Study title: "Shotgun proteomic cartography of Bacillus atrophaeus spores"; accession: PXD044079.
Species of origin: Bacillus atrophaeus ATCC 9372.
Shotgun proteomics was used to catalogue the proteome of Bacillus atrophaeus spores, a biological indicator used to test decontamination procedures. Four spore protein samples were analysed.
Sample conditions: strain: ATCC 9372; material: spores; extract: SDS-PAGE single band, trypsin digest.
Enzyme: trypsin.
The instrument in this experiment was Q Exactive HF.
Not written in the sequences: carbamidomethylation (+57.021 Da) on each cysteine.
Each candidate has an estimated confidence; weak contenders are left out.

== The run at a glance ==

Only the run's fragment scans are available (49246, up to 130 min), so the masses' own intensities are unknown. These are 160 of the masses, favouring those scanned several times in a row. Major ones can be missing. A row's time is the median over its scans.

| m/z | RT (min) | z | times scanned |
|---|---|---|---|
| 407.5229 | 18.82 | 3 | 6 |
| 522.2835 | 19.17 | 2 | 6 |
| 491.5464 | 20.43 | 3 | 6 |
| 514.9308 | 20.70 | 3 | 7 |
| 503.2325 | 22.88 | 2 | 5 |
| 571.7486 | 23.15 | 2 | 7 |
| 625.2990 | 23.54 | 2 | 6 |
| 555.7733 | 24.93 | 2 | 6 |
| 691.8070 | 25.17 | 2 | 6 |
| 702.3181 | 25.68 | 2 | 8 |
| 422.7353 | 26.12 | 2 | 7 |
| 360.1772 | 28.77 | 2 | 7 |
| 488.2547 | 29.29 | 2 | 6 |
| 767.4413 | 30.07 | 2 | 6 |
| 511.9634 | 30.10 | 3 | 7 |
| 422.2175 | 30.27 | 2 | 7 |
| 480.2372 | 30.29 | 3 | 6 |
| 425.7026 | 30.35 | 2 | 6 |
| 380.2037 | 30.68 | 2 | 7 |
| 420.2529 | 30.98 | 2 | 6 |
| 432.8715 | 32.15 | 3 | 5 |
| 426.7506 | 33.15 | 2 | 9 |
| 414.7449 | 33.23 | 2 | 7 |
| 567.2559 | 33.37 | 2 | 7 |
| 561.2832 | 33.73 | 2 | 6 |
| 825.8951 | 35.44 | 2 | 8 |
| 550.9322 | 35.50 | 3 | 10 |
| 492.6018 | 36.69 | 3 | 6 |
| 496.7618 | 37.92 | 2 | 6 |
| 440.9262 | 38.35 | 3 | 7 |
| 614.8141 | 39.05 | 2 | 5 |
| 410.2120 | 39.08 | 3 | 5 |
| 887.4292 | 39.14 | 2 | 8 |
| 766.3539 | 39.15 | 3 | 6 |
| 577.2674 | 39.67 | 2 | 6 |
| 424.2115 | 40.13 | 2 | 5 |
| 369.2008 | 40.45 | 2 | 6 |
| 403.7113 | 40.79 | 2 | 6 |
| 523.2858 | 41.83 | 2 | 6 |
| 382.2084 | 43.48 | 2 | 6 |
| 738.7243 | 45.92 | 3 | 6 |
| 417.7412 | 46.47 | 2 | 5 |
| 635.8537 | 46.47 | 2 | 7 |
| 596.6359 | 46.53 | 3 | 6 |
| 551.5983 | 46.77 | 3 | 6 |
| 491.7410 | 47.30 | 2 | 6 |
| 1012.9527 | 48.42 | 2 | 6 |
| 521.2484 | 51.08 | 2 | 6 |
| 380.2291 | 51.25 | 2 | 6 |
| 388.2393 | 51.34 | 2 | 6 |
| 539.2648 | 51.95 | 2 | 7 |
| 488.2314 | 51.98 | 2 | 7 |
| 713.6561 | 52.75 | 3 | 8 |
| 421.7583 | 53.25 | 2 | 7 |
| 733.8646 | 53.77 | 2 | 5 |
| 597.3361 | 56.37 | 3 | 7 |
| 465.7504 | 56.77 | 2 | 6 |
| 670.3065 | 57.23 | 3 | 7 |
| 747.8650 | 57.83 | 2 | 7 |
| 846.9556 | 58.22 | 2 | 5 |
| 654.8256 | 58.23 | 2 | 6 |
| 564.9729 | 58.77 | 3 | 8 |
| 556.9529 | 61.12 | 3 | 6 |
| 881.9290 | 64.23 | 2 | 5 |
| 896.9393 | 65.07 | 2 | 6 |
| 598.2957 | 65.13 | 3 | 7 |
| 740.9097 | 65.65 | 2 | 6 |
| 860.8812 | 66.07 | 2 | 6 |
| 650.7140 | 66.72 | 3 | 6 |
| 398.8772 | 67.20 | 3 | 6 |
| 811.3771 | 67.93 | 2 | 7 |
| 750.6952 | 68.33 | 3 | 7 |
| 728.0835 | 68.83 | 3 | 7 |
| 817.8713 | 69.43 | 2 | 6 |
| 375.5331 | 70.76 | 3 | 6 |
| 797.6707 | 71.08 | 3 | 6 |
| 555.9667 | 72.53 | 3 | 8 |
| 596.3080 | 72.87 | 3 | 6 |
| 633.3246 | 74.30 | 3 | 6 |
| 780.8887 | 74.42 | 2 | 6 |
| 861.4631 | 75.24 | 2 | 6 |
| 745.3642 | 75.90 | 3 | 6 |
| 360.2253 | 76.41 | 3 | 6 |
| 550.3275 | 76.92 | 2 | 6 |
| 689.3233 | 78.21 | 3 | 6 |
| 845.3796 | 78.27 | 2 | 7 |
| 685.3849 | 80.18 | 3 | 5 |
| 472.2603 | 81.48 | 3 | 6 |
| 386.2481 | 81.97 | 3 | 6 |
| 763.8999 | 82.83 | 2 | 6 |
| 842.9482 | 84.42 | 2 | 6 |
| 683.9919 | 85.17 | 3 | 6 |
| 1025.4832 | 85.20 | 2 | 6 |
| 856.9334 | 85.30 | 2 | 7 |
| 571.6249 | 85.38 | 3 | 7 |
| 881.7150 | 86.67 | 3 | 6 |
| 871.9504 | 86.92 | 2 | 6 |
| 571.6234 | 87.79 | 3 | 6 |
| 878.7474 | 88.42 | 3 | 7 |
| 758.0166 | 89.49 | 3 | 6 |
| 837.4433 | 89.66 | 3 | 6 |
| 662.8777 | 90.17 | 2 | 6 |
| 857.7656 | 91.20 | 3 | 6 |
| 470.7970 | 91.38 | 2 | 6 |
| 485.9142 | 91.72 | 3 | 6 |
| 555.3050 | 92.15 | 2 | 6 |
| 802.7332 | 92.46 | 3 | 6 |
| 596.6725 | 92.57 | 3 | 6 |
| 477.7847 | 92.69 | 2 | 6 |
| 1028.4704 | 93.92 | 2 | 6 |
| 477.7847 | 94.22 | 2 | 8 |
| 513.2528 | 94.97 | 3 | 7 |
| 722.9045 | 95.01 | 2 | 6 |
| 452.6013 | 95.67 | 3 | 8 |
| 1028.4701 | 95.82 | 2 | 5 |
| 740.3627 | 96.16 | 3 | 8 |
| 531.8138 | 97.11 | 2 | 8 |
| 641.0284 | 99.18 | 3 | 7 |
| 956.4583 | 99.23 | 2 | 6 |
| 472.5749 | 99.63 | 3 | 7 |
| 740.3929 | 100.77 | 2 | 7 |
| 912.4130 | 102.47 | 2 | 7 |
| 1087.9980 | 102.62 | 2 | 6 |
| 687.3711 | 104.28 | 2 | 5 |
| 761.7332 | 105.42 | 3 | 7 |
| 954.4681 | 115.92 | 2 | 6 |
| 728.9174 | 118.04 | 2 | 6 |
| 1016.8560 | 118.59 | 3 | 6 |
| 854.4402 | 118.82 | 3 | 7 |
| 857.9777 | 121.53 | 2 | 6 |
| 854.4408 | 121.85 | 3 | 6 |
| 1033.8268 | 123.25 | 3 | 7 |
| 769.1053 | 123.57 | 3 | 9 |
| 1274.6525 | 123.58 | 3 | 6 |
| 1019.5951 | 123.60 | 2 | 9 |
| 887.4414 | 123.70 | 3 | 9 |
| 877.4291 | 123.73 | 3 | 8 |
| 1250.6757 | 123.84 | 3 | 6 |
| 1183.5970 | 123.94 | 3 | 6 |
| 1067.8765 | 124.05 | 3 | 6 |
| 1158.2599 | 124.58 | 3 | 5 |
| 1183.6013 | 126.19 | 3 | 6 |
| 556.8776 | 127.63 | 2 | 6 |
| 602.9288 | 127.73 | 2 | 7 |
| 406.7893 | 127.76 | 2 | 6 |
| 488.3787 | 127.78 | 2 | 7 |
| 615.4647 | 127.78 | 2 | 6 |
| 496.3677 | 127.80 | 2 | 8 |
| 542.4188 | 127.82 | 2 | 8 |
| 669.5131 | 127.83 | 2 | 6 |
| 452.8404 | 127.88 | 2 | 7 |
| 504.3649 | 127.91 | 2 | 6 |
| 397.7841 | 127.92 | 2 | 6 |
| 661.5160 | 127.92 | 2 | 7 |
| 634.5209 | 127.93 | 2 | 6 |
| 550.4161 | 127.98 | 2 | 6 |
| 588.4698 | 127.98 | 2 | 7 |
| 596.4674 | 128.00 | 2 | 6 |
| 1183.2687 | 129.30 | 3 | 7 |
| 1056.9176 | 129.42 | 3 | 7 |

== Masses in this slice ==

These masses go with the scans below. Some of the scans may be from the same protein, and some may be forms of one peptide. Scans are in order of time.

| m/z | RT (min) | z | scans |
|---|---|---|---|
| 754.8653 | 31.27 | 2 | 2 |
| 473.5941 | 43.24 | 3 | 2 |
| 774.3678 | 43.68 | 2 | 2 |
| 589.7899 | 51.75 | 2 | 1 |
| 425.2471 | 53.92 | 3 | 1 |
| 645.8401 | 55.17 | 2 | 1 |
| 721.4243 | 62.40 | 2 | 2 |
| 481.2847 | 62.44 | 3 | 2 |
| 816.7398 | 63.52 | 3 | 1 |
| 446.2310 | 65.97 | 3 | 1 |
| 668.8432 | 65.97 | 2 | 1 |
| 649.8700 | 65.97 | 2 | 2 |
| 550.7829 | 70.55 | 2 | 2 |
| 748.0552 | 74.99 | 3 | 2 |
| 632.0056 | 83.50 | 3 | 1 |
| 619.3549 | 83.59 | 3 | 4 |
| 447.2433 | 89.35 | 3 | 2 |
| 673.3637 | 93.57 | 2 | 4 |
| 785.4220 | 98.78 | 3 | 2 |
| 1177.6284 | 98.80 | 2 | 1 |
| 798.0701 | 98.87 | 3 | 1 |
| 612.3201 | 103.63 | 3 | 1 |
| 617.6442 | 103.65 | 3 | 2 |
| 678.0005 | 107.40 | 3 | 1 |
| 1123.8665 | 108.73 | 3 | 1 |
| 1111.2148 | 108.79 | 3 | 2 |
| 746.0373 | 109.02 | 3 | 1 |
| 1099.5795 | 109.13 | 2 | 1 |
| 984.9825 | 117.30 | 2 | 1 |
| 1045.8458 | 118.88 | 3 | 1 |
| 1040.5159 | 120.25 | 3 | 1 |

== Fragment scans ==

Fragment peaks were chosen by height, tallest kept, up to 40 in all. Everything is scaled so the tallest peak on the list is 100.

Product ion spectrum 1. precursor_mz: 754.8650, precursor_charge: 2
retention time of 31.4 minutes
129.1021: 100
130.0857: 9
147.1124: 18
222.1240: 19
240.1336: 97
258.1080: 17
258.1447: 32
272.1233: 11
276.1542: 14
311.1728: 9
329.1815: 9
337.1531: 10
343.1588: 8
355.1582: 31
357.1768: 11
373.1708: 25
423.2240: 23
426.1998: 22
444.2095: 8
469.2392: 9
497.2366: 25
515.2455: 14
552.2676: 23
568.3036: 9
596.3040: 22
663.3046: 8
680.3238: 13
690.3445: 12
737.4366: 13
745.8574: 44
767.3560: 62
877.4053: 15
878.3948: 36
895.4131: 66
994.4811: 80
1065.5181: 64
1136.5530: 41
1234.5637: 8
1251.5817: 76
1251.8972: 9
Annotated peaks:
  129.1021 y1-H2O
  130.0857 y1-NH3
  147.1124 y1
  240.1336 b2-H2O
  258.1080 QE internal
  258.1447 b2
  276.1542 y2
  355.1582 b3-H2O
  357.1768 DAAV internal
  373.1708 b3
  423.2240 y3
  426.1998 b4-H2O
  444.2095 b4
  497.2366 b5-H2O
  515.2455 b5
  552.2676 y4
  596.3040 b6-H2O
  680.3238 y5
  690.3445 y12(2+)
  745.8574 precursor-H2O(2+)
  767.3560 y6
  877.4053 y7-H2O
  878.3948 y7-NH3
  895.4131 y7
  994.4811 y8
  1065.5181 y9
  1136.5530 y10
  1234.5637 y11-NH3
  1251.5817 y11
Putative IDs: {"EKDAAVQSQEFEK": 0.99}
From: ClpC (BATR1942_19040, A0ABN3ZFB9)

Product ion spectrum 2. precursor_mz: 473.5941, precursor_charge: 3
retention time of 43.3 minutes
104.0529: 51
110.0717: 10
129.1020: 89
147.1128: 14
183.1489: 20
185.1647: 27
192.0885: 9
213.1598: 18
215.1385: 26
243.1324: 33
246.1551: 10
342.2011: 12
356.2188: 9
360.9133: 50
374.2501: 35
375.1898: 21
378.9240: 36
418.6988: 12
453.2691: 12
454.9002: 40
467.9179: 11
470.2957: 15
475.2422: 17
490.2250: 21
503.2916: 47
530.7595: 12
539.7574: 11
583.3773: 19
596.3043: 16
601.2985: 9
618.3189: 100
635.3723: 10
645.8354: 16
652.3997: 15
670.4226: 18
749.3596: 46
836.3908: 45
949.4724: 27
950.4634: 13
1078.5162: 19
Annotated peaks:
  104.0529 imm. M
  129.1020 y1-H2O
  147.1128 y1
  185.1647 VI-CO internal
  213.1598 VI internal
  215.1385 IE-CO internal
  243.1324 IE internal
  342.2011 VIE internal
  356.2188 IEL internal
  374.2501 y3
  418.6988 y7(2+)
  453.2691 b4-NH3
  467.9179 precursor-NH3(3+)
  470.2957 b4
  475.2422 y8(2+)
  503.2916 y4
  530.7595 y9-H2O(2+)
  539.7574 y9(2+)
  583.3773 b5
  596.3043 y10(2+)
  601.2985 y5-NH3
  618.3189 y5
  645.8354 y11(2+)
  652.3997 b6-H2O
  749.3596 y6
  836.3908 y7
  949.4724 y8
  1078.5162 y9
Putative IDs: {"KVIELSMDEARK": 0.99}
From: ClpC (BATR1942_19040, A0ABN3ZFB9)

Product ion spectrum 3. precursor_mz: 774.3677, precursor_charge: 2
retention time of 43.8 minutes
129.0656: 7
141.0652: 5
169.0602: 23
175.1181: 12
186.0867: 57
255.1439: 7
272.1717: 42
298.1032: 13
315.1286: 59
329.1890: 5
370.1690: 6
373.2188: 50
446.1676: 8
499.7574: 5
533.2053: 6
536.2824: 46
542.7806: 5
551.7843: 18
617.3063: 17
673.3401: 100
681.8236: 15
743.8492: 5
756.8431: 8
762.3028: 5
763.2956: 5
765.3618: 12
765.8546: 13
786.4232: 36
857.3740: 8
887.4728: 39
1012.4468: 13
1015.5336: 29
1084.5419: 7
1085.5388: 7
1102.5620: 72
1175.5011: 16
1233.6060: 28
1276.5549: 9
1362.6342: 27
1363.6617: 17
Annotated peaks:
  169.0602 b2-NH3
  175.1181 y1
  186.0867 b2
  255.1439 y2-NH3
  272.1717 y2
  298.1032 b3-NH3
  315.1286 b3
  373.2188 y3
  446.1676 b4
  499.7574 y8-NH3(2+)
  533.2053 b5
  536.2824 y4
  542.7806 y9-H2O(2+)
  551.7843 y9(2+)
  617.3063 y10(2+)
  673.3401 y5
  681.8236 y11(2+)
  762.3028 b7
  765.3618 precursor-H2O(2+)
  765.8546 precursor-NH3(2+)
  786.4232 y6
  857.3740 b8-H2O
  887.4728 y7
  1012.4468 b9
  1015.5336 y8
  1084.5419 y9-H2O
  1085.5388 y9-NH3
  1102.5620 y9
  1175.5011 b10
  1233.6060 y10
  1276.5549 b11
  1362.6342 y11
Putative IDs: {"GQEMSQTIHYTPR": 0.99}
From: ClpC (BATR1942_19040, A0ABN3ZFB9)

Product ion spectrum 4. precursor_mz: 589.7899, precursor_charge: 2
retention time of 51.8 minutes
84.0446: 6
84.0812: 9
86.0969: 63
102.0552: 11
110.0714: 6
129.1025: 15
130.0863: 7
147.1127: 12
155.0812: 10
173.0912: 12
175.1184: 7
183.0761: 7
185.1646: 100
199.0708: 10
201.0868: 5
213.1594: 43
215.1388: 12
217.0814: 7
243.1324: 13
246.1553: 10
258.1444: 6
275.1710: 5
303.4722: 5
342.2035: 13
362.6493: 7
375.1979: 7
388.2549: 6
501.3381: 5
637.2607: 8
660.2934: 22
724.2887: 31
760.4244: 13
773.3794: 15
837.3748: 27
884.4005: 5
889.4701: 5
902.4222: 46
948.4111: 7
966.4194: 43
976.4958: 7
Annotated peaks:
  84.0446 imm. E-H2O
  86.0969 imm. L/I
  102.0552 imm. E
  173.0912 EA-CO internal
  175.1184 y1
  183.0761 EA-H2O internal
  185.1646 a2
  201.0868 EA internal
  213.1594 b2
  215.1388 IE-CO internal
  243.1324 IE internal
  246.1553 y2
  342.2035 b3
  362.6493 y6(2+)
  375.1979 y3
  637.2607 y5
  660.2934 y6-CH4SO
  724.2887 y6
  773.3794 y7-CH4SO
  837.3748 y7
  902.4222 y8-CH4SO
  948.4111 y8-H2O
  966.4194 y8
Putative IDs: {"VIELSM[Oxidation]DEAR": 0.99}
From: ClpC (BATR1942_19040, A0ABN3ZFB9)

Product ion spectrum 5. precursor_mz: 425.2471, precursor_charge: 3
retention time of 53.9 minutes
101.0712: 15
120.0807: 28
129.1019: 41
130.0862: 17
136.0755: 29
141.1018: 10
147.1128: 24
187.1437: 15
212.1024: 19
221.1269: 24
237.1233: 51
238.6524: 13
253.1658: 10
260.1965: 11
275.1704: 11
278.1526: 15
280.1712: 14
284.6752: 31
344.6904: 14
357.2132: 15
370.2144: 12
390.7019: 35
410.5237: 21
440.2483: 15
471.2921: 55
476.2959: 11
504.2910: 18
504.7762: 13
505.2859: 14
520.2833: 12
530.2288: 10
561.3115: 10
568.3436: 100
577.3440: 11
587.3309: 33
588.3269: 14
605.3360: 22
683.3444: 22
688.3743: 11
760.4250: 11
Annotated peaks:
  120.0807 imm. F
  129.1019 y1-H2O
  130.0862 y1-NH3
  147.1128 y1
  212.1024 PN internal
  253.1658 b2-NH3
  260.1965 y2
  284.6752 y5(2+)
  344.6904 b6-H2O(2+)
  357.2132 y3-NH3
  471.2921 y4
  476.2959 a4
  504.2910 b4
  568.3436 y5
  577.3440 a5
  587.3309 b5-H2O
  605.3360 b5
  688.3743 b6-H2O
Putative IDs: {"LRSFTTPPNLK": 0.99}
From: ClpC (BATR1942_19040, A0ABN3ZFB9)

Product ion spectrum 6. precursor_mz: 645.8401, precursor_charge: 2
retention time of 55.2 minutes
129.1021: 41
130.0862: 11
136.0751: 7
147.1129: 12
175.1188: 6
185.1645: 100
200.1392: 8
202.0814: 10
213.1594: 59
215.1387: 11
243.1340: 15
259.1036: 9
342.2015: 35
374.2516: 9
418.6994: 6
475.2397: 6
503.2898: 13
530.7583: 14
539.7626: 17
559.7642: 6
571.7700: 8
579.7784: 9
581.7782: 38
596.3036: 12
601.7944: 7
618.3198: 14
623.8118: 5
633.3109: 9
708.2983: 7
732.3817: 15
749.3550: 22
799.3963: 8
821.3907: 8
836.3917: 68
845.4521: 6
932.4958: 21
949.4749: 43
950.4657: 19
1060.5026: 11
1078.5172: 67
Relative to scan 2, the neutral mass is about 128.09 Da lighter. Shared peaks include scan 2's y6, y7, y7(2+), y8, y8(2+), y9, y9(2+) and y10(2+). Shifted by that mass: scan 2's b4 to 342.2015 (b3 here).
Annotated peaks:
  129.1021 y1-H2O
  130.0862 y1-NH3
  147.1129 y1
  185.1645 a2
  213.1594 b2
  215.1387 IE-CO internal
  243.1340 IE internal
  342.2015 b3
  374.2516 y3
  418.6994 y7(2+)
  475.2397 y8(2+)
  503.2898 y4
  530.7583 y9-H2O(2+)
  539.7626 y9(2+)
  596.3036 y10(2+)
  618.3198 y5
  749.3550 y6
  836.3917 y7
  949.4749 y8
  1060.5026 y9-H2O
  1078.5172 y9
Putative IDs: {"VIELSMDEARK": 0.99}
From: ClpC (BATR1942_19040, A0ABN3ZFB9)

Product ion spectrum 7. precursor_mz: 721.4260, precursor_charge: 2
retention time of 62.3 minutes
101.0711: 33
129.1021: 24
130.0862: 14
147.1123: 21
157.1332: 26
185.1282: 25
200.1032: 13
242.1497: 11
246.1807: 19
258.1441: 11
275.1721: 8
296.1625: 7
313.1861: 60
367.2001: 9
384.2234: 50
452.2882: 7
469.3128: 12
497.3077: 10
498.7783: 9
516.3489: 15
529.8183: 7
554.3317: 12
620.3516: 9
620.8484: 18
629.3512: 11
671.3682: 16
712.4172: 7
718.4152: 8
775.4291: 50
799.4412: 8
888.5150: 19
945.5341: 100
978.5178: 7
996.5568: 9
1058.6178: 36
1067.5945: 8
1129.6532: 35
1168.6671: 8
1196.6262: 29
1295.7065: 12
Annotated peaks:
  101.0711 imm. Q
  129.1021 y1-H2O
  130.0862 y1-NH3
  147.1123 y1
  157.1332 a2
  185.1282 b2
  200.1032 QA internal
  242.1497 LQ internal
  258.1441 y2-NH3
  275.1721 y2
  296.1625 b3-NH3
  313.1861 b3
  367.2001 b4-NH3
  384.2234 b4
  469.3128 a5
  497.3077 b5
  516.3489 y4
  529.8183 y10(2+)
  554.3317 b6
  620.3516 y12-H2O(2+)
  620.8484 y12-NH3(2+)
  712.4172 precursor-H2O(2+)
  775.4291 y7
  888.5150 y8
  945.5341 y9
  1058.6178 y10
  1129.6532 y11
Putative IDs: {"ALQALGLGSDKIQK": 0.99}
From: ClpC (BATR1942_19040, A0ABN3ZFB9)

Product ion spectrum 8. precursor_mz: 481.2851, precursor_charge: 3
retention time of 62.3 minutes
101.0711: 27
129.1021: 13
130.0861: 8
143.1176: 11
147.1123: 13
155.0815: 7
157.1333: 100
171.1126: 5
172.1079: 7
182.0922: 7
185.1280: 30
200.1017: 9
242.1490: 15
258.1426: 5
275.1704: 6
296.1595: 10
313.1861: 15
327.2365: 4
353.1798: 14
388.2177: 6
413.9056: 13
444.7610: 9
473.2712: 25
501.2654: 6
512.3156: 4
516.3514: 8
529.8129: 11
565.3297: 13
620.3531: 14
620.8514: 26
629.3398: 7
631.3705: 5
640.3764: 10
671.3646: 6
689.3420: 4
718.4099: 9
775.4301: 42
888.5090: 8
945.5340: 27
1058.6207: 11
Same neutral mass as scan 7, at another charge and at about the same time. Recurring here: scan 7's y1, y2, y4, y7, y8, y9, y10 and y10(2+).
Annotated peaks:
  101.0711 imm. Q
  129.1021 y1-H2O
  130.0861 y1-NH3
  143.1176 LG-CO internal
  147.1123 y1
  157.1333 a2
  171.1126 LG internal
  172.1079 QA-CO internal
  185.1280 b2
  200.1017 QA internal
  242.1490 LQ internal
  258.1426 y2-NH3
  275.1704 y2
  296.1595 b3-NH3
  313.1861 b3
  388.2177 y7(2+)
  444.7610 y8(2+)
  473.2712 y9(2+)
  516.3514 y4
  529.8129 y10(2+)
  565.3297 y11(2+)
  620.3531 y12-H2O(2+)
  620.8514 y12-NH3(2+)
  631.3705 y5
  718.4099 y6
  775.4301 y7
  888.5090 y8
  945.5340 y9
  1058.6207 y10
Putative IDs: {"ALQALGLGSDKIQK": 0.99}
From: ClpC (BATR1942_19040, A0ABN3ZFB9)

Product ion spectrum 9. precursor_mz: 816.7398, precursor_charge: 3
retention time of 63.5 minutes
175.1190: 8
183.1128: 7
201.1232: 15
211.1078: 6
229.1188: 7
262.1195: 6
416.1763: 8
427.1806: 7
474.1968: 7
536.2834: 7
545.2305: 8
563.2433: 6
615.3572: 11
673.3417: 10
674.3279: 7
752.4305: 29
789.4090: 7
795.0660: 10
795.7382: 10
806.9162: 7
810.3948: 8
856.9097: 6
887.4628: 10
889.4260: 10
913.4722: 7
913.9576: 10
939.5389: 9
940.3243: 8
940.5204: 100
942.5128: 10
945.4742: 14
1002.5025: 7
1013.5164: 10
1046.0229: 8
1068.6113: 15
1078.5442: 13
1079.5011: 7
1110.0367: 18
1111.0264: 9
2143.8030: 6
Annotated peaks:
  175.1190 y1
  201.1232 a2
  211.1078 b2-H2O
  229.1188 b2
  427.1806 b4-H2O
  536.2834 y4
  673.3417 y5
  810.3948 precursor-H2O(3+)
  887.4628 y7
  913.4722 y16-CH4SO(2+)
  945.4742 y16(2+)
  1110.0367 y19(2+)
Putative IDs: {"EVESLIGRGQEM[Oxidation]SQTIHYTPR as its M+1 isotope": 0.90}
From: ClpC (BATR1942_19040, A0ABN3ZFB9)

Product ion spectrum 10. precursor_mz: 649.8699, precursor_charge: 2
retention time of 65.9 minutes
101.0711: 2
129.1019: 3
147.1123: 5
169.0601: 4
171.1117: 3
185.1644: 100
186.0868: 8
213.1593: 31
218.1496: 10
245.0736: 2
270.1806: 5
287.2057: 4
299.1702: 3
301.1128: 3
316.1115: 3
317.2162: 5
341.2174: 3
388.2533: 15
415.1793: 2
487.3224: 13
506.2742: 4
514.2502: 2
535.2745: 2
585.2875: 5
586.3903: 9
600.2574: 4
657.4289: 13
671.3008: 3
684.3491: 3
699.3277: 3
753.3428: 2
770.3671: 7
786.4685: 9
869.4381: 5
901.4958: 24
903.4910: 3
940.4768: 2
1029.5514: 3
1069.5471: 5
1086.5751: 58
Annotated peaks:
  101.0711 imm. Q
  129.1019 y1-H2O
  147.1123 y1
  171.1117 IG internal
  185.1644 a2
  186.0868 GQ internal
  213.1593 b2
  218.1496 y2
  245.0736 DE internal
  270.1806 b3
  299.1702 IGQ internal
  301.1128 GQD internal
  316.1115 DEA internal
  317.2162 y3
  341.2174 AVVA internal
  388.2533 y4
  415.1793 DEAV internal
  487.3224 y5
  506.2742 y10-H2O(2+)
  535.2745 y11-NH3(2+)
  586.3903 y6
  657.4289 y7
  786.4685 y8
  901.4958 y9
  1029.5514 y10
  1069.5471 y11-NH3
  1086.5751 y11
Putative IDs: {"VIGQDEAVVAVAK": 0.99}
From: ClpC (BATR1942_19040, A0ABN3ZFB9)

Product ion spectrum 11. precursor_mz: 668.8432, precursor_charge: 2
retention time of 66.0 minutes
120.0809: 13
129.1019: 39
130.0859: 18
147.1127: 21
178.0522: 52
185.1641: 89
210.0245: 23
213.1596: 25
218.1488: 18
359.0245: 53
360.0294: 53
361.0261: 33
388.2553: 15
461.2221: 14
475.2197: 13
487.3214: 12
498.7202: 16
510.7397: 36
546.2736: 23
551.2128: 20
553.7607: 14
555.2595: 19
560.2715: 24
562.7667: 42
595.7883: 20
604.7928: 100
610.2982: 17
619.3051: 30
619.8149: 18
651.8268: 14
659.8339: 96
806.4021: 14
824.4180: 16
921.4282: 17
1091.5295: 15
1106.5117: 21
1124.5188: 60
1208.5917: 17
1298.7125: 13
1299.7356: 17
Compared with scan 10, this peptide measures about 37.95 Da heavier. The peaks in common include scan 10's b2, y1, y2, y4 and y5. Shifted by that mass: scan 10's y8 to 824.4180, y11 to 1124.5188.
Annotated peaks:
  129.1019 y1-H2O
  130.0859 y1-NH3
  147.1127 y1
  185.1641 a2
  213.1596 b2
  218.1488 y2
  388.2553 y4
  461.2221 y9-H2O(2+)
  487.3214 y5
  553.7607 y11-H2O(2+)
  562.7667 y11(2+)
  610.2982 y12-H2O(2+)
  619.3051 y12(2+)
  659.8339 precursor-H2O(2+)
  806.4021 y8-H2O
  824.4180 y8
  921.4282 y9-H2O
  1106.5117 y11-H2O
  1124.5188 y11
Putative IDs: {"VIGQDEAVVAVAK with a calcium ion in place of two protons (+37.947 Da); the site is not settled": 0.90}
From: ClpC (BATR1942_19040, A0ABN3ZFB9)

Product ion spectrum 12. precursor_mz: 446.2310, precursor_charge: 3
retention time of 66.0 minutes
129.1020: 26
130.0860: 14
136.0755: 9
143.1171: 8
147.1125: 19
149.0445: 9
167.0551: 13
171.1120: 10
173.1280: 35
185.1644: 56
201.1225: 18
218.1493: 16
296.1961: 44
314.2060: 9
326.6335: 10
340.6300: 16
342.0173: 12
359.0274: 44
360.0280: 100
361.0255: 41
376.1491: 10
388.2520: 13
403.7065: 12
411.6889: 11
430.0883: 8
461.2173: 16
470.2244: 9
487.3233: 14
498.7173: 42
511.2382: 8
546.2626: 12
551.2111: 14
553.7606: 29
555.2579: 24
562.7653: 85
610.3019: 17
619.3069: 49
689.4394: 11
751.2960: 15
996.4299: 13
Same neutral mass as scan 11, at another charge and at about the same time. A modification may sit on another residue here, which would move the fragments between the two sites. The peaks in common include scan 11's y1, y2, y4, y5, y11(2+) and y12(2+).
Annotated peaks:
  129.1020 y1-H2O
  130.0860 y1-NH3
  143.1171 IG-CO internal
  147.1125 y1
  171.1120 IG internal
  185.1644 a2
  201.1225 y2-NH3
  218.1493 y2
  388.2520 y4
  461.2173 y9-H2O(2+)
  470.2244 y9(2+)
  487.3233 y5
  551.2111 b5
  553.7606 y11-H2O(2+)
  562.7653 y11(2+)
  610.3019 y12-H2O(2+)
  619.3069 y12(2+)
  751.2960 b7
Putative IDs: {"VIGQDEAVVAVAK with a calcium ion in place of two protons (+37.947 Da); the site is not settled": 0.90}
From: ClpC (BATR1942_19040, A0ABN3ZFB9)

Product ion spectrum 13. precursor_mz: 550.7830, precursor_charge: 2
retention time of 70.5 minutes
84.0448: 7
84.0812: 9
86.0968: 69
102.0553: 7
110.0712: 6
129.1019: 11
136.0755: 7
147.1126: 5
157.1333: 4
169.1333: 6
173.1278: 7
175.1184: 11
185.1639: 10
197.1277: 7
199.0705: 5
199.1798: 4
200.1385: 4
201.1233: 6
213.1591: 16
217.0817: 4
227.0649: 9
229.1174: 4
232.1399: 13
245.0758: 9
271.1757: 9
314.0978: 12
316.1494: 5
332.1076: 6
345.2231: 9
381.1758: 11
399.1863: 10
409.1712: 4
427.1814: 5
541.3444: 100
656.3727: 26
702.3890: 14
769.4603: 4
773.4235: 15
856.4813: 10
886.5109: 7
Annotated peaks:
  84.0448 imm. E-H2O
  86.0968 imm. L/I
  102.0553 a1
  169.1333 PV-CO internal
  173.1278 SL-CO internal
  175.1184 y1
  185.1639 VI-CO internal
  197.1277 PV internal
  201.1233 SL internal
  213.1591 VI internal
  217.0817 a2
  227.0649 b2-H2O
  229.1174 LD internal
  232.1399 y2
  245.0758 b2
  271.1757 y5(2+)
  314.0978 b3-H2O
  316.1494 DSL internal
  332.1076 b3
  345.2231 y3
  427.1814 b4-H2O
  541.3444 y5
  656.3727 y6
  769.4603 y7
  856.4813 y8
Putative IDs: {"EDSLDPVIGR": 0.99}
From: ClpC (BATR1942_19040, A0ABN3ZFB9)

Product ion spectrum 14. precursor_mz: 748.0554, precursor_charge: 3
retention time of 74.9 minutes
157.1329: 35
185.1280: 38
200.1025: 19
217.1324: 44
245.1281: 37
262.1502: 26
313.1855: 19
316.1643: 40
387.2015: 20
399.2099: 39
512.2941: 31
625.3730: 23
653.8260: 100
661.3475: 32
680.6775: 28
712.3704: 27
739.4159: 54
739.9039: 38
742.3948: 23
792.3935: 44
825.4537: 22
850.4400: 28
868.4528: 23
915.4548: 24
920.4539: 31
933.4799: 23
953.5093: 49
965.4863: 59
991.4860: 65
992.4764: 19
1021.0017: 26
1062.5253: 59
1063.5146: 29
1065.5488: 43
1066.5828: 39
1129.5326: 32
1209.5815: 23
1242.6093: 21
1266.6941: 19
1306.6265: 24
Annotated peaks:
  157.1329 a2
  185.1280 b2
  245.1281 y2-NH3
  262.1502 y2
  313.1855 b3
  399.2099 y3
  512.2941 y4
  625.3730 y5
  739.4159 y6
  742.3948 y12(2+)
  850.4400 y14(2+)
  868.4528 y7
  933.4799 y16-CH4SO(2+)
  965.4863 y16(2+)
  1021.0017 y17-NH3(2+)
  1129.5326 y9
  1242.6093 y10
Putative IDs: {"IAQTETDKLLNM[Oxidation]ENLLHSR": 0.99}
From: ClpC (BATR1942_19040, A0ABN3ZFB9)

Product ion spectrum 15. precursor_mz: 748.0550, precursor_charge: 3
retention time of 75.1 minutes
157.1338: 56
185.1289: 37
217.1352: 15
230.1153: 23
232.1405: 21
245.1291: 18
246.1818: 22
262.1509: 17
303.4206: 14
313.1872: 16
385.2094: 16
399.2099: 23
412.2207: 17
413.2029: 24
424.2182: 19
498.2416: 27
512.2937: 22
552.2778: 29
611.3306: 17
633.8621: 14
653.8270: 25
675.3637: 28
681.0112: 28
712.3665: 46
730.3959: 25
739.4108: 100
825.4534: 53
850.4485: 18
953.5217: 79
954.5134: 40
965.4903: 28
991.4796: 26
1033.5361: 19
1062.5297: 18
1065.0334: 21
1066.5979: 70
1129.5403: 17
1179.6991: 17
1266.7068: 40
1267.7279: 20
Same precursor as scan 14 and at about the same time. Recurring here: scan 14's b2, b3, y2, y3, y4, y9, y14(2+) and y16(2+).
Annotated peaks:
  157.1338 a2
  185.1289 b2
  262.1509 y2
  313.1872 b3
  399.2099 y3
  512.2937 y4
  850.4485 y14(2+)
  965.4903 y16(2+)
  1065.0334 y18(2+)
  1129.5403 y9
Putative IDs: {"IAQTETDKLLNM[Oxidation]ENLLHSR": 0.99}
From: ClpC (BATR1942_19040, A0ABN3ZFB9)

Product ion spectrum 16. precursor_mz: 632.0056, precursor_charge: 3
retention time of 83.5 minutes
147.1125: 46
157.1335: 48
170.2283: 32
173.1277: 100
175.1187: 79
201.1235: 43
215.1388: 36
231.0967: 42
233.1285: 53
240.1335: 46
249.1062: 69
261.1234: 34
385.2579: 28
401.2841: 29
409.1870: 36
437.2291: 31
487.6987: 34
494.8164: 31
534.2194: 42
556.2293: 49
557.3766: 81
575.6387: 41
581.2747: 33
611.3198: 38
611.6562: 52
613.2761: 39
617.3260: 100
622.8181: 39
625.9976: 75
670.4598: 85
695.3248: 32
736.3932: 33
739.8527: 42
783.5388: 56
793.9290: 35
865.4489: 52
Annotated peaks:
  175.1187 y1
  487.6987 b9(2+)
  556.2293 b10(2+)
  557.3766 y5
  625.9976 precursor-H2O(3+)
  670.4598 y6
  783.5388 y7
  793.9290 y14(2+)
Putative IDs: {"LGHNNIGTEHILLGLVR with a calcium ion in place of two protons (+37.947 Da); the site is not settled": 0.40}
From: ClpC (BATR1942_19040, A0ABN3ZFB9), if the peptide is right

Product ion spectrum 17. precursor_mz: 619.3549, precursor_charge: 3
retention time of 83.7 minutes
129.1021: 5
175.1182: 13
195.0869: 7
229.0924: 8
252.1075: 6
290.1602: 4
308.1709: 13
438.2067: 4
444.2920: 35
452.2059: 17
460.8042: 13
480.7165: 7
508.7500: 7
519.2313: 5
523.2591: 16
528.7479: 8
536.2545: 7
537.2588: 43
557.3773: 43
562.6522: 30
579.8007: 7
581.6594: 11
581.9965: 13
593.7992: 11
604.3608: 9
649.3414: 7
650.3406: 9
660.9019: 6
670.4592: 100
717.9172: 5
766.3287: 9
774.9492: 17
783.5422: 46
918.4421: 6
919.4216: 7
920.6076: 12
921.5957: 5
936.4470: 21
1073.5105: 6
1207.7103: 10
Annotated peaks:
  175.1182 y1
  195.0869 GH internal
  229.0924 NN internal
  252.1075 HN internal
  290.1602 b3-H2O
  308.1709 b3
  444.2920 y4
  460.8042 y8(2+)
  519.2313 b5-NH3
  528.7479 b10-NH3(2+)
  536.2545 b5
  537.2588 b10(2+)
  557.3773 y5
  562.6522 y15(3+)
  581.6594 y16(3+)
  581.9965 y16(3+) 13C
  593.7992 b11(2+)
  604.3608 y11(2+)
  649.3414 b6
  650.3406 b12(2+)
  660.9019 y12(2+)
  670.4592 y6
  717.9172 y13(2+)
  774.9492 y14(2+)
  783.5422 y7
  918.4421 b9-H2O
  919.4216 b9-NH3
  920.6076 y8
  936.4470 b9
  1073.5105 b10
  1207.7103 y11
Putative IDs: {"LGHNNIGTEHILLGLVR": 0.99}
From: ClpC (BATR1942_19040, A0ABN3ZFB9)

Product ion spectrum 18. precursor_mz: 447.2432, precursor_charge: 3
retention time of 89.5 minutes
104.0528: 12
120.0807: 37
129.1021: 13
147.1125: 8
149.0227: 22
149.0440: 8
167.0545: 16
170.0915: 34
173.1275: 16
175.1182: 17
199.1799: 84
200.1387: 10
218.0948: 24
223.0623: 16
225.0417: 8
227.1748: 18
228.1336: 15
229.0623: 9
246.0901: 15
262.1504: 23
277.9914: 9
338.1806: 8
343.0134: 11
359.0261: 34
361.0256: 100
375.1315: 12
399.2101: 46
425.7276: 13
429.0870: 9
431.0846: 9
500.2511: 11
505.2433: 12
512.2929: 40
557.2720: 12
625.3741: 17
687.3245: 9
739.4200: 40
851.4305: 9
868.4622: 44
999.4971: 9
Relative to scan 15, the neutral mass is about 902.44 Da lighter. The peaks in common include scan 15's y2, y3 and y4.
Annotated peaks:
  104.0528 imm. M
  175.1182 y1
  199.1799 a2
  200.1387 LN-CO internal
  218.0948 NM-CO internal
  227.1748 b2
  228.1336 LN internal
  246.0901 NM internal
  262.1504 y2
  338.1806 LHS internal
  375.1315 NME internal
  399.2101 y3
  425.7276 y7-H2O(2+)
  500.2511 y8(2+)
  512.2929 y4
  557.2720 y9(2+)
  625.3741 y5
  739.4200 y6
  851.4305 y7-NH3
  868.4622 y7
  999.4971 y8
Putative IDs: {"LLNMENLLHSR": 0.99}
From: ClpC (BATR1942_19040, A0ABN3ZFB9)

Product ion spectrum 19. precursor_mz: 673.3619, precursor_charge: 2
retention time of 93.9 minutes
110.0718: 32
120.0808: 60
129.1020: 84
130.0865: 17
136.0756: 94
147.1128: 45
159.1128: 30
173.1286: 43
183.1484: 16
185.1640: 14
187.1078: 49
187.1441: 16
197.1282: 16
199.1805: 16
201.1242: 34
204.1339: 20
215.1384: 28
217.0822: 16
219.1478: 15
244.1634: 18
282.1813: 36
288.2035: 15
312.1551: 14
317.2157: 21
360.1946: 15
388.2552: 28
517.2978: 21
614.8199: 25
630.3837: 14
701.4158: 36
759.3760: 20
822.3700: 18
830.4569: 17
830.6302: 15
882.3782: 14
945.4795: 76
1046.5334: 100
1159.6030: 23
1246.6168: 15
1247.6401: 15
Annotated peaks:
  129.1020 y1-H2O
  130.0865 y1-NH3
  147.1128 y1
  159.1128 a2
  173.1286 SI-CO internal
  187.1078 b2
  187.1441 IT-CO internal
  197.1282 IT-H2O internal
  201.1242 SI internal
  215.1384 IT internal
  217.0822 TD internal
  282.1813 b3-H2O
  317.2157 y3
  388.2552 y4
  517.2978 y5
  614.8199 y12-H2O(2+)
  630.3837 y6
  701.4158 y7
  830.4569 y8
  945.4795 y9
  1046.5334 y10
  1159.6030 y11
Putative IDs: {"VSITDEAIEAAVK": 0.99}
From: ClpC (BATR1942_19040, A0ABN3ZFB9)

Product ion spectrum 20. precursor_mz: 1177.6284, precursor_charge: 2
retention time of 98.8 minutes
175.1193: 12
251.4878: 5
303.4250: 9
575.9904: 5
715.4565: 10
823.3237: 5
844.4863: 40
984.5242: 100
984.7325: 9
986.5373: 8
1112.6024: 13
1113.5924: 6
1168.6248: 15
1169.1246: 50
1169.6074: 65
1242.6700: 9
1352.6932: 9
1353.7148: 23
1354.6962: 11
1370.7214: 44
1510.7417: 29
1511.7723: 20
Annotated peaks:
  175.1193 y1
  715.4565 y6
  844.4863 y7
  984.5242 b8
  1112.6024 b9
  1168.6248 precursor-H2O(2+)
  1169.1246 precursor-NH3(2+)
  1242.6700 y11
  1352.6932 y12-H2O
  1353.7148 y12-NH3
  1370.7214 y12
  1510.7417 b13
Putative IDs: {"RFQPIQVDQPSVDESVQILR": 0.90}
From: ClpC (BATR1942_19040, A0ABN3ZFB9)

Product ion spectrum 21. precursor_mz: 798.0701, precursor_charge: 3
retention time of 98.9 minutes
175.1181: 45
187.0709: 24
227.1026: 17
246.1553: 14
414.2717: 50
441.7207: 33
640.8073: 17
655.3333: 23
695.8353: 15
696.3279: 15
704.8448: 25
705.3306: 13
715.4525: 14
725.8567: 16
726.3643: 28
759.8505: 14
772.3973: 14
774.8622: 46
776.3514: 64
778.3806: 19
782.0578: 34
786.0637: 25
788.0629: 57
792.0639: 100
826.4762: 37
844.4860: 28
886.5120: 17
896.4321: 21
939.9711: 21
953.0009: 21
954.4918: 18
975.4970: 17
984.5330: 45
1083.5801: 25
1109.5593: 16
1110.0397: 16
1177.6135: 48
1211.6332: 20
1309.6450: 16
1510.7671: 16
Annotated peaks:
  175.1181 y1
  640.8073 y11(2+)
  695.8353 y12-H2O(2+)
  696.3279 y12-NH3(2+)
  704.8448 y12(2+)
  715.4525 y6
  774.8622 b13(2+)
  792.0639 precursor-H2O(3+)
  826.4762 y7-H2O
  844.4860 y7
  984.5330 b8
  1109.5593 b19(2+)
  1110.0397 y19-NH3(2+)
Putative IDs: {"RFQPIQVDQPSVDESVQILR plus a calcium ion in place of two protons (+37.947 Da), site not determined": 0.40}
From: ClpC (BATR1942_19040, A0ABN3ZFB9), if the peptide is right

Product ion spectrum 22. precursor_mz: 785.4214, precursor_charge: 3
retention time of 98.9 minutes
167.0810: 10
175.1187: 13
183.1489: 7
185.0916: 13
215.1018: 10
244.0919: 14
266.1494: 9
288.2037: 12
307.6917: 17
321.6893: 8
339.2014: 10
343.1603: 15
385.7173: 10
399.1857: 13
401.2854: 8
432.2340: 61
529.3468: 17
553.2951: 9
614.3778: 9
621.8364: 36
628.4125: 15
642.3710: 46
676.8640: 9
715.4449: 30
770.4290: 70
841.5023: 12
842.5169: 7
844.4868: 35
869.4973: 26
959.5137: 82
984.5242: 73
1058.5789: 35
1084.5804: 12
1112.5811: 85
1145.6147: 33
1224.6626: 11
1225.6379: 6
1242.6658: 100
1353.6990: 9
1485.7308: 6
Same neutral mass as scan 20, in a different charge state and at about the same time. Recurring here: scan 20's b8, b9, y1, y6, y7 and y11.
Annotated peaks:
  167.0810 PS-H2O internal
  175.1187 y1
  185.0916 PS internal
  215.1018 VD internal
  244.0919 DQ internal
  288.2037 y2
  321.6893 b5(2+)
  339.2014 QPI internal
  343.1603 QVD internal
  385.7173 b6(2+)
  399.1857 PSVD internal
  401.2854 y3
  432.2340 b3
  529.3468 y4
  553.2951 PIQVD internal
  614.3778 a5
  621.8364 y11(2+)
  628.4125 y5
  642.3710 b5
  676.8640 y12-H2O(2+)
  715.4449 y6
  770.4290 b6
  841.5023 a7
  844.4868 y7
  869.4973 b7
  959.5137 y8
  984.5242 b8
  1058.5789 y9
  1084.5804 a9
  1112.5811 b9
  1145.6147 y10
  1224.6626 y11-H2O
  1225.6379 y11-NH3
  1242.6658 y11
  1353.6990 y12-NH3
Putative IDs: {"RFQPIQVDQPSVDESVQILR": 0.99}
From: ClpC (BATR1942_19040, A0ABN3ZFB9)

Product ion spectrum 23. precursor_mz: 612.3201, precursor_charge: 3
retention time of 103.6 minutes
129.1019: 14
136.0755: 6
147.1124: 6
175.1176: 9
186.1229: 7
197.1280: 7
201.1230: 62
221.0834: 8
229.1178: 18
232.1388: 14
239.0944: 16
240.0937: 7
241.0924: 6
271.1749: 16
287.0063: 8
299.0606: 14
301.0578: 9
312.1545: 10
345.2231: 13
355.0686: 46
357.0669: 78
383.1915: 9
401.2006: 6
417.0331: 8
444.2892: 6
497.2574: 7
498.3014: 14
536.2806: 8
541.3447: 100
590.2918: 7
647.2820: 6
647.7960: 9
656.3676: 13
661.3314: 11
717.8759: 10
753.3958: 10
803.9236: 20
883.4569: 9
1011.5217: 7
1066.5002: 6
Relative to scan 13, this peptide measures about 734.39 Da heavier. Shared peaks include scan 13's y1, y2, y3, y5, y5(2+) and y6. Shifted by that mass: that scan's b3 to 1066.5002 (b10 here).
Annotated peaks:
  175.1176 y1
  197.1280 PV internal
  201.1230 a2
  229.1178 b2
  232.1388 y2
  271.1749 y5(2+)
  312.1545 b3-H2O
  345.2231 y3
  383.1915 b4-H2O
  401.2006 b4
  444.2892 y4
  536.2806 y15(3+)
  541.3447 y5
  590.2918 b11(2+)
  656.3676 y6
  661.3314 y12(2+)
  717.8759 y13(2+)
  753.3958 y14(2+)
  803.9236 y15(2+)
  1066.5002 b10
Putative IDs: {"DLTAIAKEDSLDPVIGR plus a sodium ion in place of a proton (+21.982 Da), site not determined": 0.90}
From: ClpC (BATR1942_19040, A0ABN3ZFB9)

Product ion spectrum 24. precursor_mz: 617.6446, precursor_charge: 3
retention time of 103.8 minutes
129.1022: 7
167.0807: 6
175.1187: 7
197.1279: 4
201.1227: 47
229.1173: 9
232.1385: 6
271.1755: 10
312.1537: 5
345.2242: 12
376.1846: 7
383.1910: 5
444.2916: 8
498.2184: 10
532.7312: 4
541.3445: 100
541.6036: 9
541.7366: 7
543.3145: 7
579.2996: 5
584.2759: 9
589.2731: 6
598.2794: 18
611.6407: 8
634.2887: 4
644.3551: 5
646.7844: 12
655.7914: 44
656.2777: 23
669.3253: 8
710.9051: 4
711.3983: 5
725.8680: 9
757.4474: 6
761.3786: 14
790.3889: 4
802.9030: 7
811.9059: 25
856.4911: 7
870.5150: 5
Against scan 23, the neutral mass is about 15.97 Da heavier. Recurring here: scan 23's b2, y1, y2, y3, y4, y5 and y5(2+). Moved by the same mass, divided by the ion's charge: scan 23's b11(2+) to 598.2794, y12(2+) to 669.3253, y13(2+) to 725.8680, y14(2+) to 761.3786, y15(2+) to 811.9059.
Annotated peaks:
  175.1187 y1
  197.1279 PV internal
  201.1227 a2
  229.1173 b2
  232.1385 y2
  271.1755 y5(2+)
  312.1537 b3-H2O
  345.2242 y3
  383.1910 b4-H2O
  444.2916 y4
  498.2184 b9(2+)
  532.7312 b10-H2O(2+)
  541.3445 y5
  541.6036 y15(3+)
  541.7366 b10(2+)
  579.2996 y16(3+)
  589.2731 b11-H2O(2+)
  598.2794 b11(2+)
  611.6407 precursor-H2O(3+)
  646.7844 b12-H2O(2+)
  655.7914 b12(2+)
  669.3253 y12(2+)
  725.8680 y13(2+)
  761.3786 y14(2+)
  802.9030 y15-H2O(2+)
  811.9059 y15(2+)
  856.4911 y8
Putative IDs: {"DLTAIAKEDSLDPVIGR plus a calcium ion in place of two protons (+37.947 Da), site not determined": 0.90}
From: ClpC (BATR1942_19040, A0ABN3ZFB9)

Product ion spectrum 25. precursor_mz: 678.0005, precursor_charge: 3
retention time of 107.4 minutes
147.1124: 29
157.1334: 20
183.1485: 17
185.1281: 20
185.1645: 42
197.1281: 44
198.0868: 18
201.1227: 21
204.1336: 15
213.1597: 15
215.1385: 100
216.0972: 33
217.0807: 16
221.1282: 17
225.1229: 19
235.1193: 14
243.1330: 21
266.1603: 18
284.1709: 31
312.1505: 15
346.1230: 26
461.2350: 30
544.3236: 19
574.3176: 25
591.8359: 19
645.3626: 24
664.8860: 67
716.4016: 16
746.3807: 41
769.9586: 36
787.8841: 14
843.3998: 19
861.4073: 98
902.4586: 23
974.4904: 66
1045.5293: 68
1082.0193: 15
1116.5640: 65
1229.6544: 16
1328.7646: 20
Annotated peaks:
  147.1124 y1
  157.1334 LA-CO internal
  185.1281 LA internal
  198.0868 SQ-H2O internal
  201.1227 LS internal
  215.1385 a2
  216.0972 SQ internal
  217.0807 SE internal
  225.1229 b2-H2O
  243.1330 b2
  266.1603 y2-H2O
  284.1709 y2
  312.1505 b3-H2O
  346.1230 SEE internal
  544.3236 y4
  746.3807 y6
  787.8841 y14(2+)
  843.3998 y7-H2O
  861.4073 y7
  974.4904 y8
  1045.5293 y9
  1116.5640 y10
  1229.6544 y11
Putative IDs: {"ELSQSEELAALDSDFLHK": 0.99}
From: DUF2564 family protein (BATR1942_08825, A0ABM5LXV0)

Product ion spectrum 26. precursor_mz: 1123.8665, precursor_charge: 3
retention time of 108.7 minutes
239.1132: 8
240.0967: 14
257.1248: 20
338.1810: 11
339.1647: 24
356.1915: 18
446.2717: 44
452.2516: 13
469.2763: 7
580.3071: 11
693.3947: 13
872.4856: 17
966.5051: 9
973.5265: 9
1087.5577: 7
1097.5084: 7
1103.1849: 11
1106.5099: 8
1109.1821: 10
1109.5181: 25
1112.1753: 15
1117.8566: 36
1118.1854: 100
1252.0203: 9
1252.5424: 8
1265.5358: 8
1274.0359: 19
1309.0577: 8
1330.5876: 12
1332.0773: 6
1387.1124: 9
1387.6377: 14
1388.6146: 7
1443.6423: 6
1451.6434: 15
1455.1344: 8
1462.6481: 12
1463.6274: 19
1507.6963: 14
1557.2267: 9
Annotated peaks:
  239.1132 b2-H2O
  240.0967 b2-NH3
  257.1248 b2
  338.1810 b3-H2O
  339.1647 b3-NH3
  356.1915 b3
  446.2717 y4
  452.2516 b4-NH3
  469.2763 b4
  580.3071 b5-NH3
  693.3947 b6-NH3
  872.4856 y8
  973.5265 y9
  1087.5577 y10
  1117.8566 precursor-H2O(3+)
  1118.1854 precursor-NH3(3+)
  1265.5358 y26-NH3(2+)
  1274.0359 y26(2+)
  1330.5876 y27(2+)
  1387.1124 y28(2+)
  1507.6963 y30(2+)
  1557.2267 y31(2+)
Putative IDs: {"QQVLQLLGSNETGSSASGTNSNANTPTLDSLAR and a calcium ion in place of two protons (+37.947 Da), position not fixed by the fragments": 0.40}
From: ClpC (BATR1942_19040, A0ABN3ZFB9), if the peptide is right

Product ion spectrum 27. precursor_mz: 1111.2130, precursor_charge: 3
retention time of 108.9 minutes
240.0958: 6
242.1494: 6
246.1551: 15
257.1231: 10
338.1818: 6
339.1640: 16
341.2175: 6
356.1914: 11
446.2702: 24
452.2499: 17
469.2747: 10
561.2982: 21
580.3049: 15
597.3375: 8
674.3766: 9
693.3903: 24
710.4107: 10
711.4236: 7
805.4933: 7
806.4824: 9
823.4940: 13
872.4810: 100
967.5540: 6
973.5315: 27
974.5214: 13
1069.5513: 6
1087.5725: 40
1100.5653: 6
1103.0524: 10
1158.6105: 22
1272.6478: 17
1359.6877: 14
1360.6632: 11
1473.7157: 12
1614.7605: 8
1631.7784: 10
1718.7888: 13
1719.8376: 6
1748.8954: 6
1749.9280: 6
Annotated peaks:
  240.0958 b2-NH3
  242.1494 LQ internal
  246.1551 y2
  257.1231 b2
  338.1818 b3-H2O
  339.1640 b3-NH3
  341.2175 QVL internal
  356.1914 b3
  446.2702 y4
  452.2499 b4-NH3
  469.2747 b4
  561.2982 y5
  580.3049 b5-NH3
  597.3375 b5
  674.3766 y6
  693.3903 b6-NH3
  710.4107 b6
  805.4933 b7-H2O
  806.4824 b7-NH3
  823.4940 b7
  872.4810 y8
  967.5540 b9
  973.5315 y9
  1069.5513 y10-H2O
  1087.5725 y10
  1158.6105 y11
  1272.6478 y12
  1359.6877 y13
  1473.7157 y14
  1614.7605 y16-NH3
  1631.7784 y16
Putative IDs: {"QQVLQLLGSNETGSSASGTNSNANTPTLDSLAR": 0.99}
From: ClpC (BATR1942_19040, A0ABN3ZFB9)

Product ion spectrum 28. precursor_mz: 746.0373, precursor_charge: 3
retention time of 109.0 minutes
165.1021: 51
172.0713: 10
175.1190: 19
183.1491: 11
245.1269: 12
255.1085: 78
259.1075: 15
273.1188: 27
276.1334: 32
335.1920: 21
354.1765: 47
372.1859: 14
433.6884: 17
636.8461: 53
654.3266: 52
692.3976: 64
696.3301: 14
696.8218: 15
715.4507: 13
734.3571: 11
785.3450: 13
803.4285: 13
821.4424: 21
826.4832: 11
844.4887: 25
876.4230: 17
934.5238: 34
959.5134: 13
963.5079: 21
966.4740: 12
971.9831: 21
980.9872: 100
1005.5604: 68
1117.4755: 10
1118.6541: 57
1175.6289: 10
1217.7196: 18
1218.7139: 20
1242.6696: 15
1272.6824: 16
Annotated peaks:
  175.1190 y1
  259.1075 b2-NH3
  276.1334 b2
  654.3266 y17(3+)
  715.4507 y6
  826.4832 y7-H2O
  844.4887 y7
  959.5134 y8
  971.9831 y17-H2O(2+)
  980.9872 y17(2+)
  1242.6696 y11
Putative IDs: {"FQPIQVDQPSVDESVQILR, carrying a calcium ion in place of two protons (+37.947 Da) at an undetermined site": 0.40}
From: ClpC (BATR1942_19040, A0ABN3ZFB9), if the peptide is right

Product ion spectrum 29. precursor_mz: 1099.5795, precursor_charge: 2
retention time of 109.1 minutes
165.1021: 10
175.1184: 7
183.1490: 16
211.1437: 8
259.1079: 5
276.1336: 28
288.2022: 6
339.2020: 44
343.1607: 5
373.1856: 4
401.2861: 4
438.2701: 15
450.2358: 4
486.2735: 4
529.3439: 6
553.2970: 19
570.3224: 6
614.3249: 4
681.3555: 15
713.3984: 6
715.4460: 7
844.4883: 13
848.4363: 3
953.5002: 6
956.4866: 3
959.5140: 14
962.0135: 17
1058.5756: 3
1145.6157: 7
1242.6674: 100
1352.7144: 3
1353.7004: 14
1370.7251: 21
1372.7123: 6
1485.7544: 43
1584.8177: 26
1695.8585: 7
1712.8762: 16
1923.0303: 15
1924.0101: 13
Relative to scan 20, this peptide measures about 156.10 Da lighter. Shared peaks include that scan's y1, y6, y7, y11 and y12. Shifted by that mass: scan 20's b9 to 956.4866 (b8 here).
Annotated peaks:
  175.1184 y1
  183.1490 PI-CO internal
  211.1437 PI internal
  259.1079 b2-NH3
  276.1336 b2
  288.2022 y2
  339.2020 QPI internal
  343.1607 QVD internal
  373.1856 b3
  401.2861 y3
  438.2701 PIQV internal
  486.2735 b4
  529.3439 y4
  553.2970 PIQVD internal
  614.3249 b5
  681.3555 PIQVDQ internal
  713.3984 b6
  715.4460 y6
  844.4883 y7
  848.4363 y15-NH3(2+)
  953.5002 y17-NH3(2+)
  956.4866 b8
  959.5140 y8
  962.0135 y17(2+)
  1058.5756 y9
  1145.6157 y10
  1242.6674 y11
  1352.7144 y12-H2O
  1353.7004 y12-NH3
  1370.7251 y12
  1485.7544 y13
  1584.8177 y14
  1695.8585 y15-NH3
  1712.8762 y15
  1923.0303 y17
Putative IDs: {"FQPIQVDQPSVDESVQILR": 0.99}
From: ClpC (BATR1942_19040, A0ABN3ZFB9)

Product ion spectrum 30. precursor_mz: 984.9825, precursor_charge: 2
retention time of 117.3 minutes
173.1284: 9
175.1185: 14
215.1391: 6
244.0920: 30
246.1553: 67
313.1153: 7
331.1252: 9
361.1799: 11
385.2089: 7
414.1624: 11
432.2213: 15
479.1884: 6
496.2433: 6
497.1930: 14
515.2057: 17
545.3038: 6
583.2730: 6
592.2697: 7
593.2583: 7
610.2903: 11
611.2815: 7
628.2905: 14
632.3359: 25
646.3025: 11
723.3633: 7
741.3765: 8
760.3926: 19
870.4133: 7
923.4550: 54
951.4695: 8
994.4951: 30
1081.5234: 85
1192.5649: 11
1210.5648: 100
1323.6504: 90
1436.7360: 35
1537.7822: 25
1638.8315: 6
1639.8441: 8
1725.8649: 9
Annotated peaks:
  175.1185 y1
  215.1391 TL internal
  244.0920 b2
  246.1553 y2
  313.1153 b3-H2O
  331.1252 b3
  361.1799 y3
  414.1624 b4-H2O
  432.2213 y4
  515.2057 b5-H2O
  545.3038 y5
  628.2905 b6-H2O
  632.3359 y6
  646.3025 b6
  741.3765 b7-H2O
  760.3926 y7
  870.4133 b8-H2O
  923.4550 y8
  994.4951 y9
  1081.5234 y10
  1192.5649 y11-H2O
  1210.5648 y11
  1323.6504 y12
  1436.7360 y13
  1537.7822 y14
  1638.8315 y15
  1639.8441 y15 13C
  1725.8649 y16
Putative IDs: {"DQSTTLLESAYQSIADAR": 0.99}
From: DUF2564 family protein (BATR1942_08825, A0ABM5LXV0)

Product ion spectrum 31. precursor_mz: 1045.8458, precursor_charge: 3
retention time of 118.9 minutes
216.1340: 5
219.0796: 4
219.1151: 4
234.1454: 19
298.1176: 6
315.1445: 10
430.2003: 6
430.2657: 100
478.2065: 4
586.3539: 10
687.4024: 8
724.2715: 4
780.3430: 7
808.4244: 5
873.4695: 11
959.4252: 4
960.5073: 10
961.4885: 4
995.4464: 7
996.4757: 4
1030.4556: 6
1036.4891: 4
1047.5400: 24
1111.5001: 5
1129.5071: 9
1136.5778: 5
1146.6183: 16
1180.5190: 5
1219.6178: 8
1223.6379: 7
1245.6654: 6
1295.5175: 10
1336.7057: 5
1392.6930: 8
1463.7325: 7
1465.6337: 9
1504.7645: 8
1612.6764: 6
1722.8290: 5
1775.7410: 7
Annotated peaks:
  216.1340 y2-H2O
  219.0796 AM[Oxidation] internal
  234.1454 y2
  430.2657 y4
  586.3539 y6
  687.4024 y7
  780.3430 b14(2+)
  873.4695 y8
  960.5073 y9
  995.4464 b18(2+)
  1030.4556 b9
  1036.4891 b19-NH3(2+)
  1047.5400 y10
  1111.5001 b10-H2O
  1129.5071 b10
  1146.6183 y11
  1245.6654 y12
  1392.6930 y13
  1463.7325 y14
Putative IDs: {"EKQGQENSEVSVEDIAM[Oxidation]VVSSWTGVPVSK": 0.99}
From: ClpC (BATR1942_19040, A0ABN3ZFB9)

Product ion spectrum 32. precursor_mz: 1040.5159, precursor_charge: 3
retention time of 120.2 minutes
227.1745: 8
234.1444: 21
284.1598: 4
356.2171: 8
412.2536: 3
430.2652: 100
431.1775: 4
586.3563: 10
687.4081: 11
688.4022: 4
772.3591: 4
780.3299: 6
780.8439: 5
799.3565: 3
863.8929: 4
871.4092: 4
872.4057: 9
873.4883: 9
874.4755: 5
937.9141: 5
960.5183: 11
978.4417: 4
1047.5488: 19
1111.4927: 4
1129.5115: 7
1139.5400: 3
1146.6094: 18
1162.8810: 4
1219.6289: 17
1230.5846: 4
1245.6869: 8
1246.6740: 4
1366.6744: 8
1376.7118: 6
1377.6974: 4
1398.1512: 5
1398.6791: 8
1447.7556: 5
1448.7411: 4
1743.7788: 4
Compared with scan 31, the neutral mass is about 15.99 Da lighter. Recurring here: that scan's y4, y6, y7, y8, y9, y10, y11 and y12. Shifted by that mass: scan 31's y13 to 1376.7118, y14 to 1447.7556.
Annotated peaks:
  234.1444 y2
  284.1598 PVS internal
  412.2536 y4-H2O
  430.2652 y4
  431.1775 SVED internal
  586.3563 y6
  687.4081 y7
  780.3299 b14(2+)
  863.8929 b16-NH3(2+)
  872.4057 b16(2+)
  873.4883 y8
  937.9141 b17(2+)
  960.5183 y9
  978.4417 b18-H2O(2+)
  1047.5488 y10
  1111.4927 b10-H2O
  1129.5115 b10
  1146.6094 y11
  1245.6869 y12
  1376.7118 y13
  1447.7556 y14
  1743.7788 b16
Putative IDs: {"EKQGQENSEVSVEDIAMVVSSWTGVPVSK": 0.90}
From: ClpC (BATR1942_19040, A0ABN3ZFB9)

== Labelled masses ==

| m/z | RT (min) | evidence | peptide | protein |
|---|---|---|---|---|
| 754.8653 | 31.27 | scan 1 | EKDAAVQSQEFEK | ClpC (A0ABN3ZFB9) |
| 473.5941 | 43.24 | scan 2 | KVIELSMDEARK | ClpC (A0ABN3ZFB9) |
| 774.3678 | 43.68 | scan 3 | GQEMSQTIHYTPR | ClpC (A0ABN3ZFB9) |
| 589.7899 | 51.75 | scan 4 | VIELSM[Oxidation]DEAR | ClpC (A0ABN3ZFB9) |
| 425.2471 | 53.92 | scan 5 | LRSFTTPPNLK | ClpC (A0ABN3ZFB9) |
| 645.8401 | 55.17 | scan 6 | VIELSMDEARK | ClpC (A0ABN3ZFB9) |
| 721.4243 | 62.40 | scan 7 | ALQALGLGSDKIQK | ClpC (A0ABN3ZFB9) |
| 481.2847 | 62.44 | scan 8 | ALQALGLGSDKIQK | ClpC (A0ABN3ZFB9) |
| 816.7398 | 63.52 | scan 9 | EVESLIGRGQEM[Oxidation]SQTIHYTPR as its M+1 isotope | ClpC (A0ABN3ZFB9) |
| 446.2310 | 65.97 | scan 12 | VIGQDEAVVAVAK, carrying a calcium ion in place of two protons (+37.947 Da) at an undetermined site | ClpC (A0ABN3ZFB9) |
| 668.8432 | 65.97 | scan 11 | VIGQDEAVVAVAK plus a calcium ion in place of two protons (+37.947 Da), site not determined | ClpC (A0ABN3ZFB9) |
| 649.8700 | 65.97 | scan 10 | VIGQDEAVVAVAK | ClpC (A0ABN3ZFB9) |
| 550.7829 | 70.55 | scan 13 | EDSLDPVIGR | ClpC (A0ABN3ZFB9) |
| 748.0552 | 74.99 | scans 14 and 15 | IAQTETDKLLNM[Oxidation]ENLLHSR | ClpC (A0ABN3ZFB9) |
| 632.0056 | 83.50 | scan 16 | LGHNNIGTEHILLGLVR plus a calcium ion in place of two protons (+37.947 Da), site not determined (only a guess) | ClpC (A0ABN3ZFB9), if the peptide is right |
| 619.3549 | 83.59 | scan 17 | LGHNNIGTEHILLGLVR | ClpC (A0ABN3ZFB9) |
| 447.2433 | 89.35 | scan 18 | LLNMENLLHSR | ClpC (A0ABN3ZFB9) |
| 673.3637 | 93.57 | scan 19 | VSITDEAIEAAVK | ClpC (A0ABN3ZFB9) |
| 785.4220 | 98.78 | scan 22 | RFQPIQVDQPSVDESVQILR | ClpC (A0ABN3ZFB9) |
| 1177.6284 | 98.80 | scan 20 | RFQPIQVDQPSVDESVQILR | ClpC (A0ABN3ZFB9) |
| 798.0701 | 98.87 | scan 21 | RFQPIQVDQPSVDESVQILR + a calcium ion in place of two protons (+37.947 Da) (site open) (only a guess) | ClpC (A0ABN3ZFB9), if the peptide is right |
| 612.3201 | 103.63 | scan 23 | DLTAIAKEDSLDPVIGR, carrying a sodium ion in place of a proton (+21.982 Da) at an undetermined site | ClpC (A0ABN3ZFB9) |
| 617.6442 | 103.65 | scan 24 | DLTAIAKEDSLDPVIGR and a calcium ion in place of two protons (+37.947 Da), position not fixed by the fragments | ClpC (A0ABN3ZFB9) |
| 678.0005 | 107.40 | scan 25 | ELSQSEELAALDSDFLHK | DUF2564 family protein (A0ABM5LXV0) |
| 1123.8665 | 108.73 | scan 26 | QQVLQLLGSNETGSSASGTNSNANTPTLDSLAR with a calcium ion in place of two protons (+37.947 Da); the site is not settled (only a guess) | ClpC (A0ABN3ZFB9), if the peptide is right |
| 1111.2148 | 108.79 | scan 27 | QQVLQLLGSNETGSSASGTNSNANTPTLDSLAR | ClpC (A0ABN3ZFB9) |
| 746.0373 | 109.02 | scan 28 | FQPIQVDQPSVDESVQILR, carrying a calcium ion in place of two protons (+37.947 Da) at an undetermined site (only a guess) | ClpC (A0ABN3ZFB9), if the peptide is right |
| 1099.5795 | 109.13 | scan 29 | FQPIQVDQPSVDESVQILR | ClpC (A0ABN3ZFB9) |
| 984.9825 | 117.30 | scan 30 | DQSTTLLESAYQSIADAR | DUF2564 family protein (A0ABM5LXV0) |
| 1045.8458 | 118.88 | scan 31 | EKQGQENSEVSVEDIAM[Oxidation]VVSSWTGVPVSK | ClpC (A0ABN3ZFB9) |
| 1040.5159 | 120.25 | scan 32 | EKQGQENSEVSVEDIAMVVSSWTGVPVSK | ClpC (A0ABN3ZFB9) |

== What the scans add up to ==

- Scans 1, 2, 3, 4, 5, 6, 7, 8, 9, 10, 11, 12, 13, 14, 15, 17, 18, 19, 20, 22, 23, 24, 27, 29, 31 and 32: 19 peptides of ClpC (BATR1942_19040, A0ABN3ZFB9). These scans cover residues 24-40, 49-83, 86-97, 136-185, 333-352, 364-376, 404-414, 426-438 and 462-522 of its 812 residues. Scans 16, 21, 26 and 28 may belong here too.
- Scans 25 and 30: 2 peptides of DUF2564 family protein (BATR1942_08825, A0ABM5LXV0). These scans cover residues 33-68 of its 85 residues.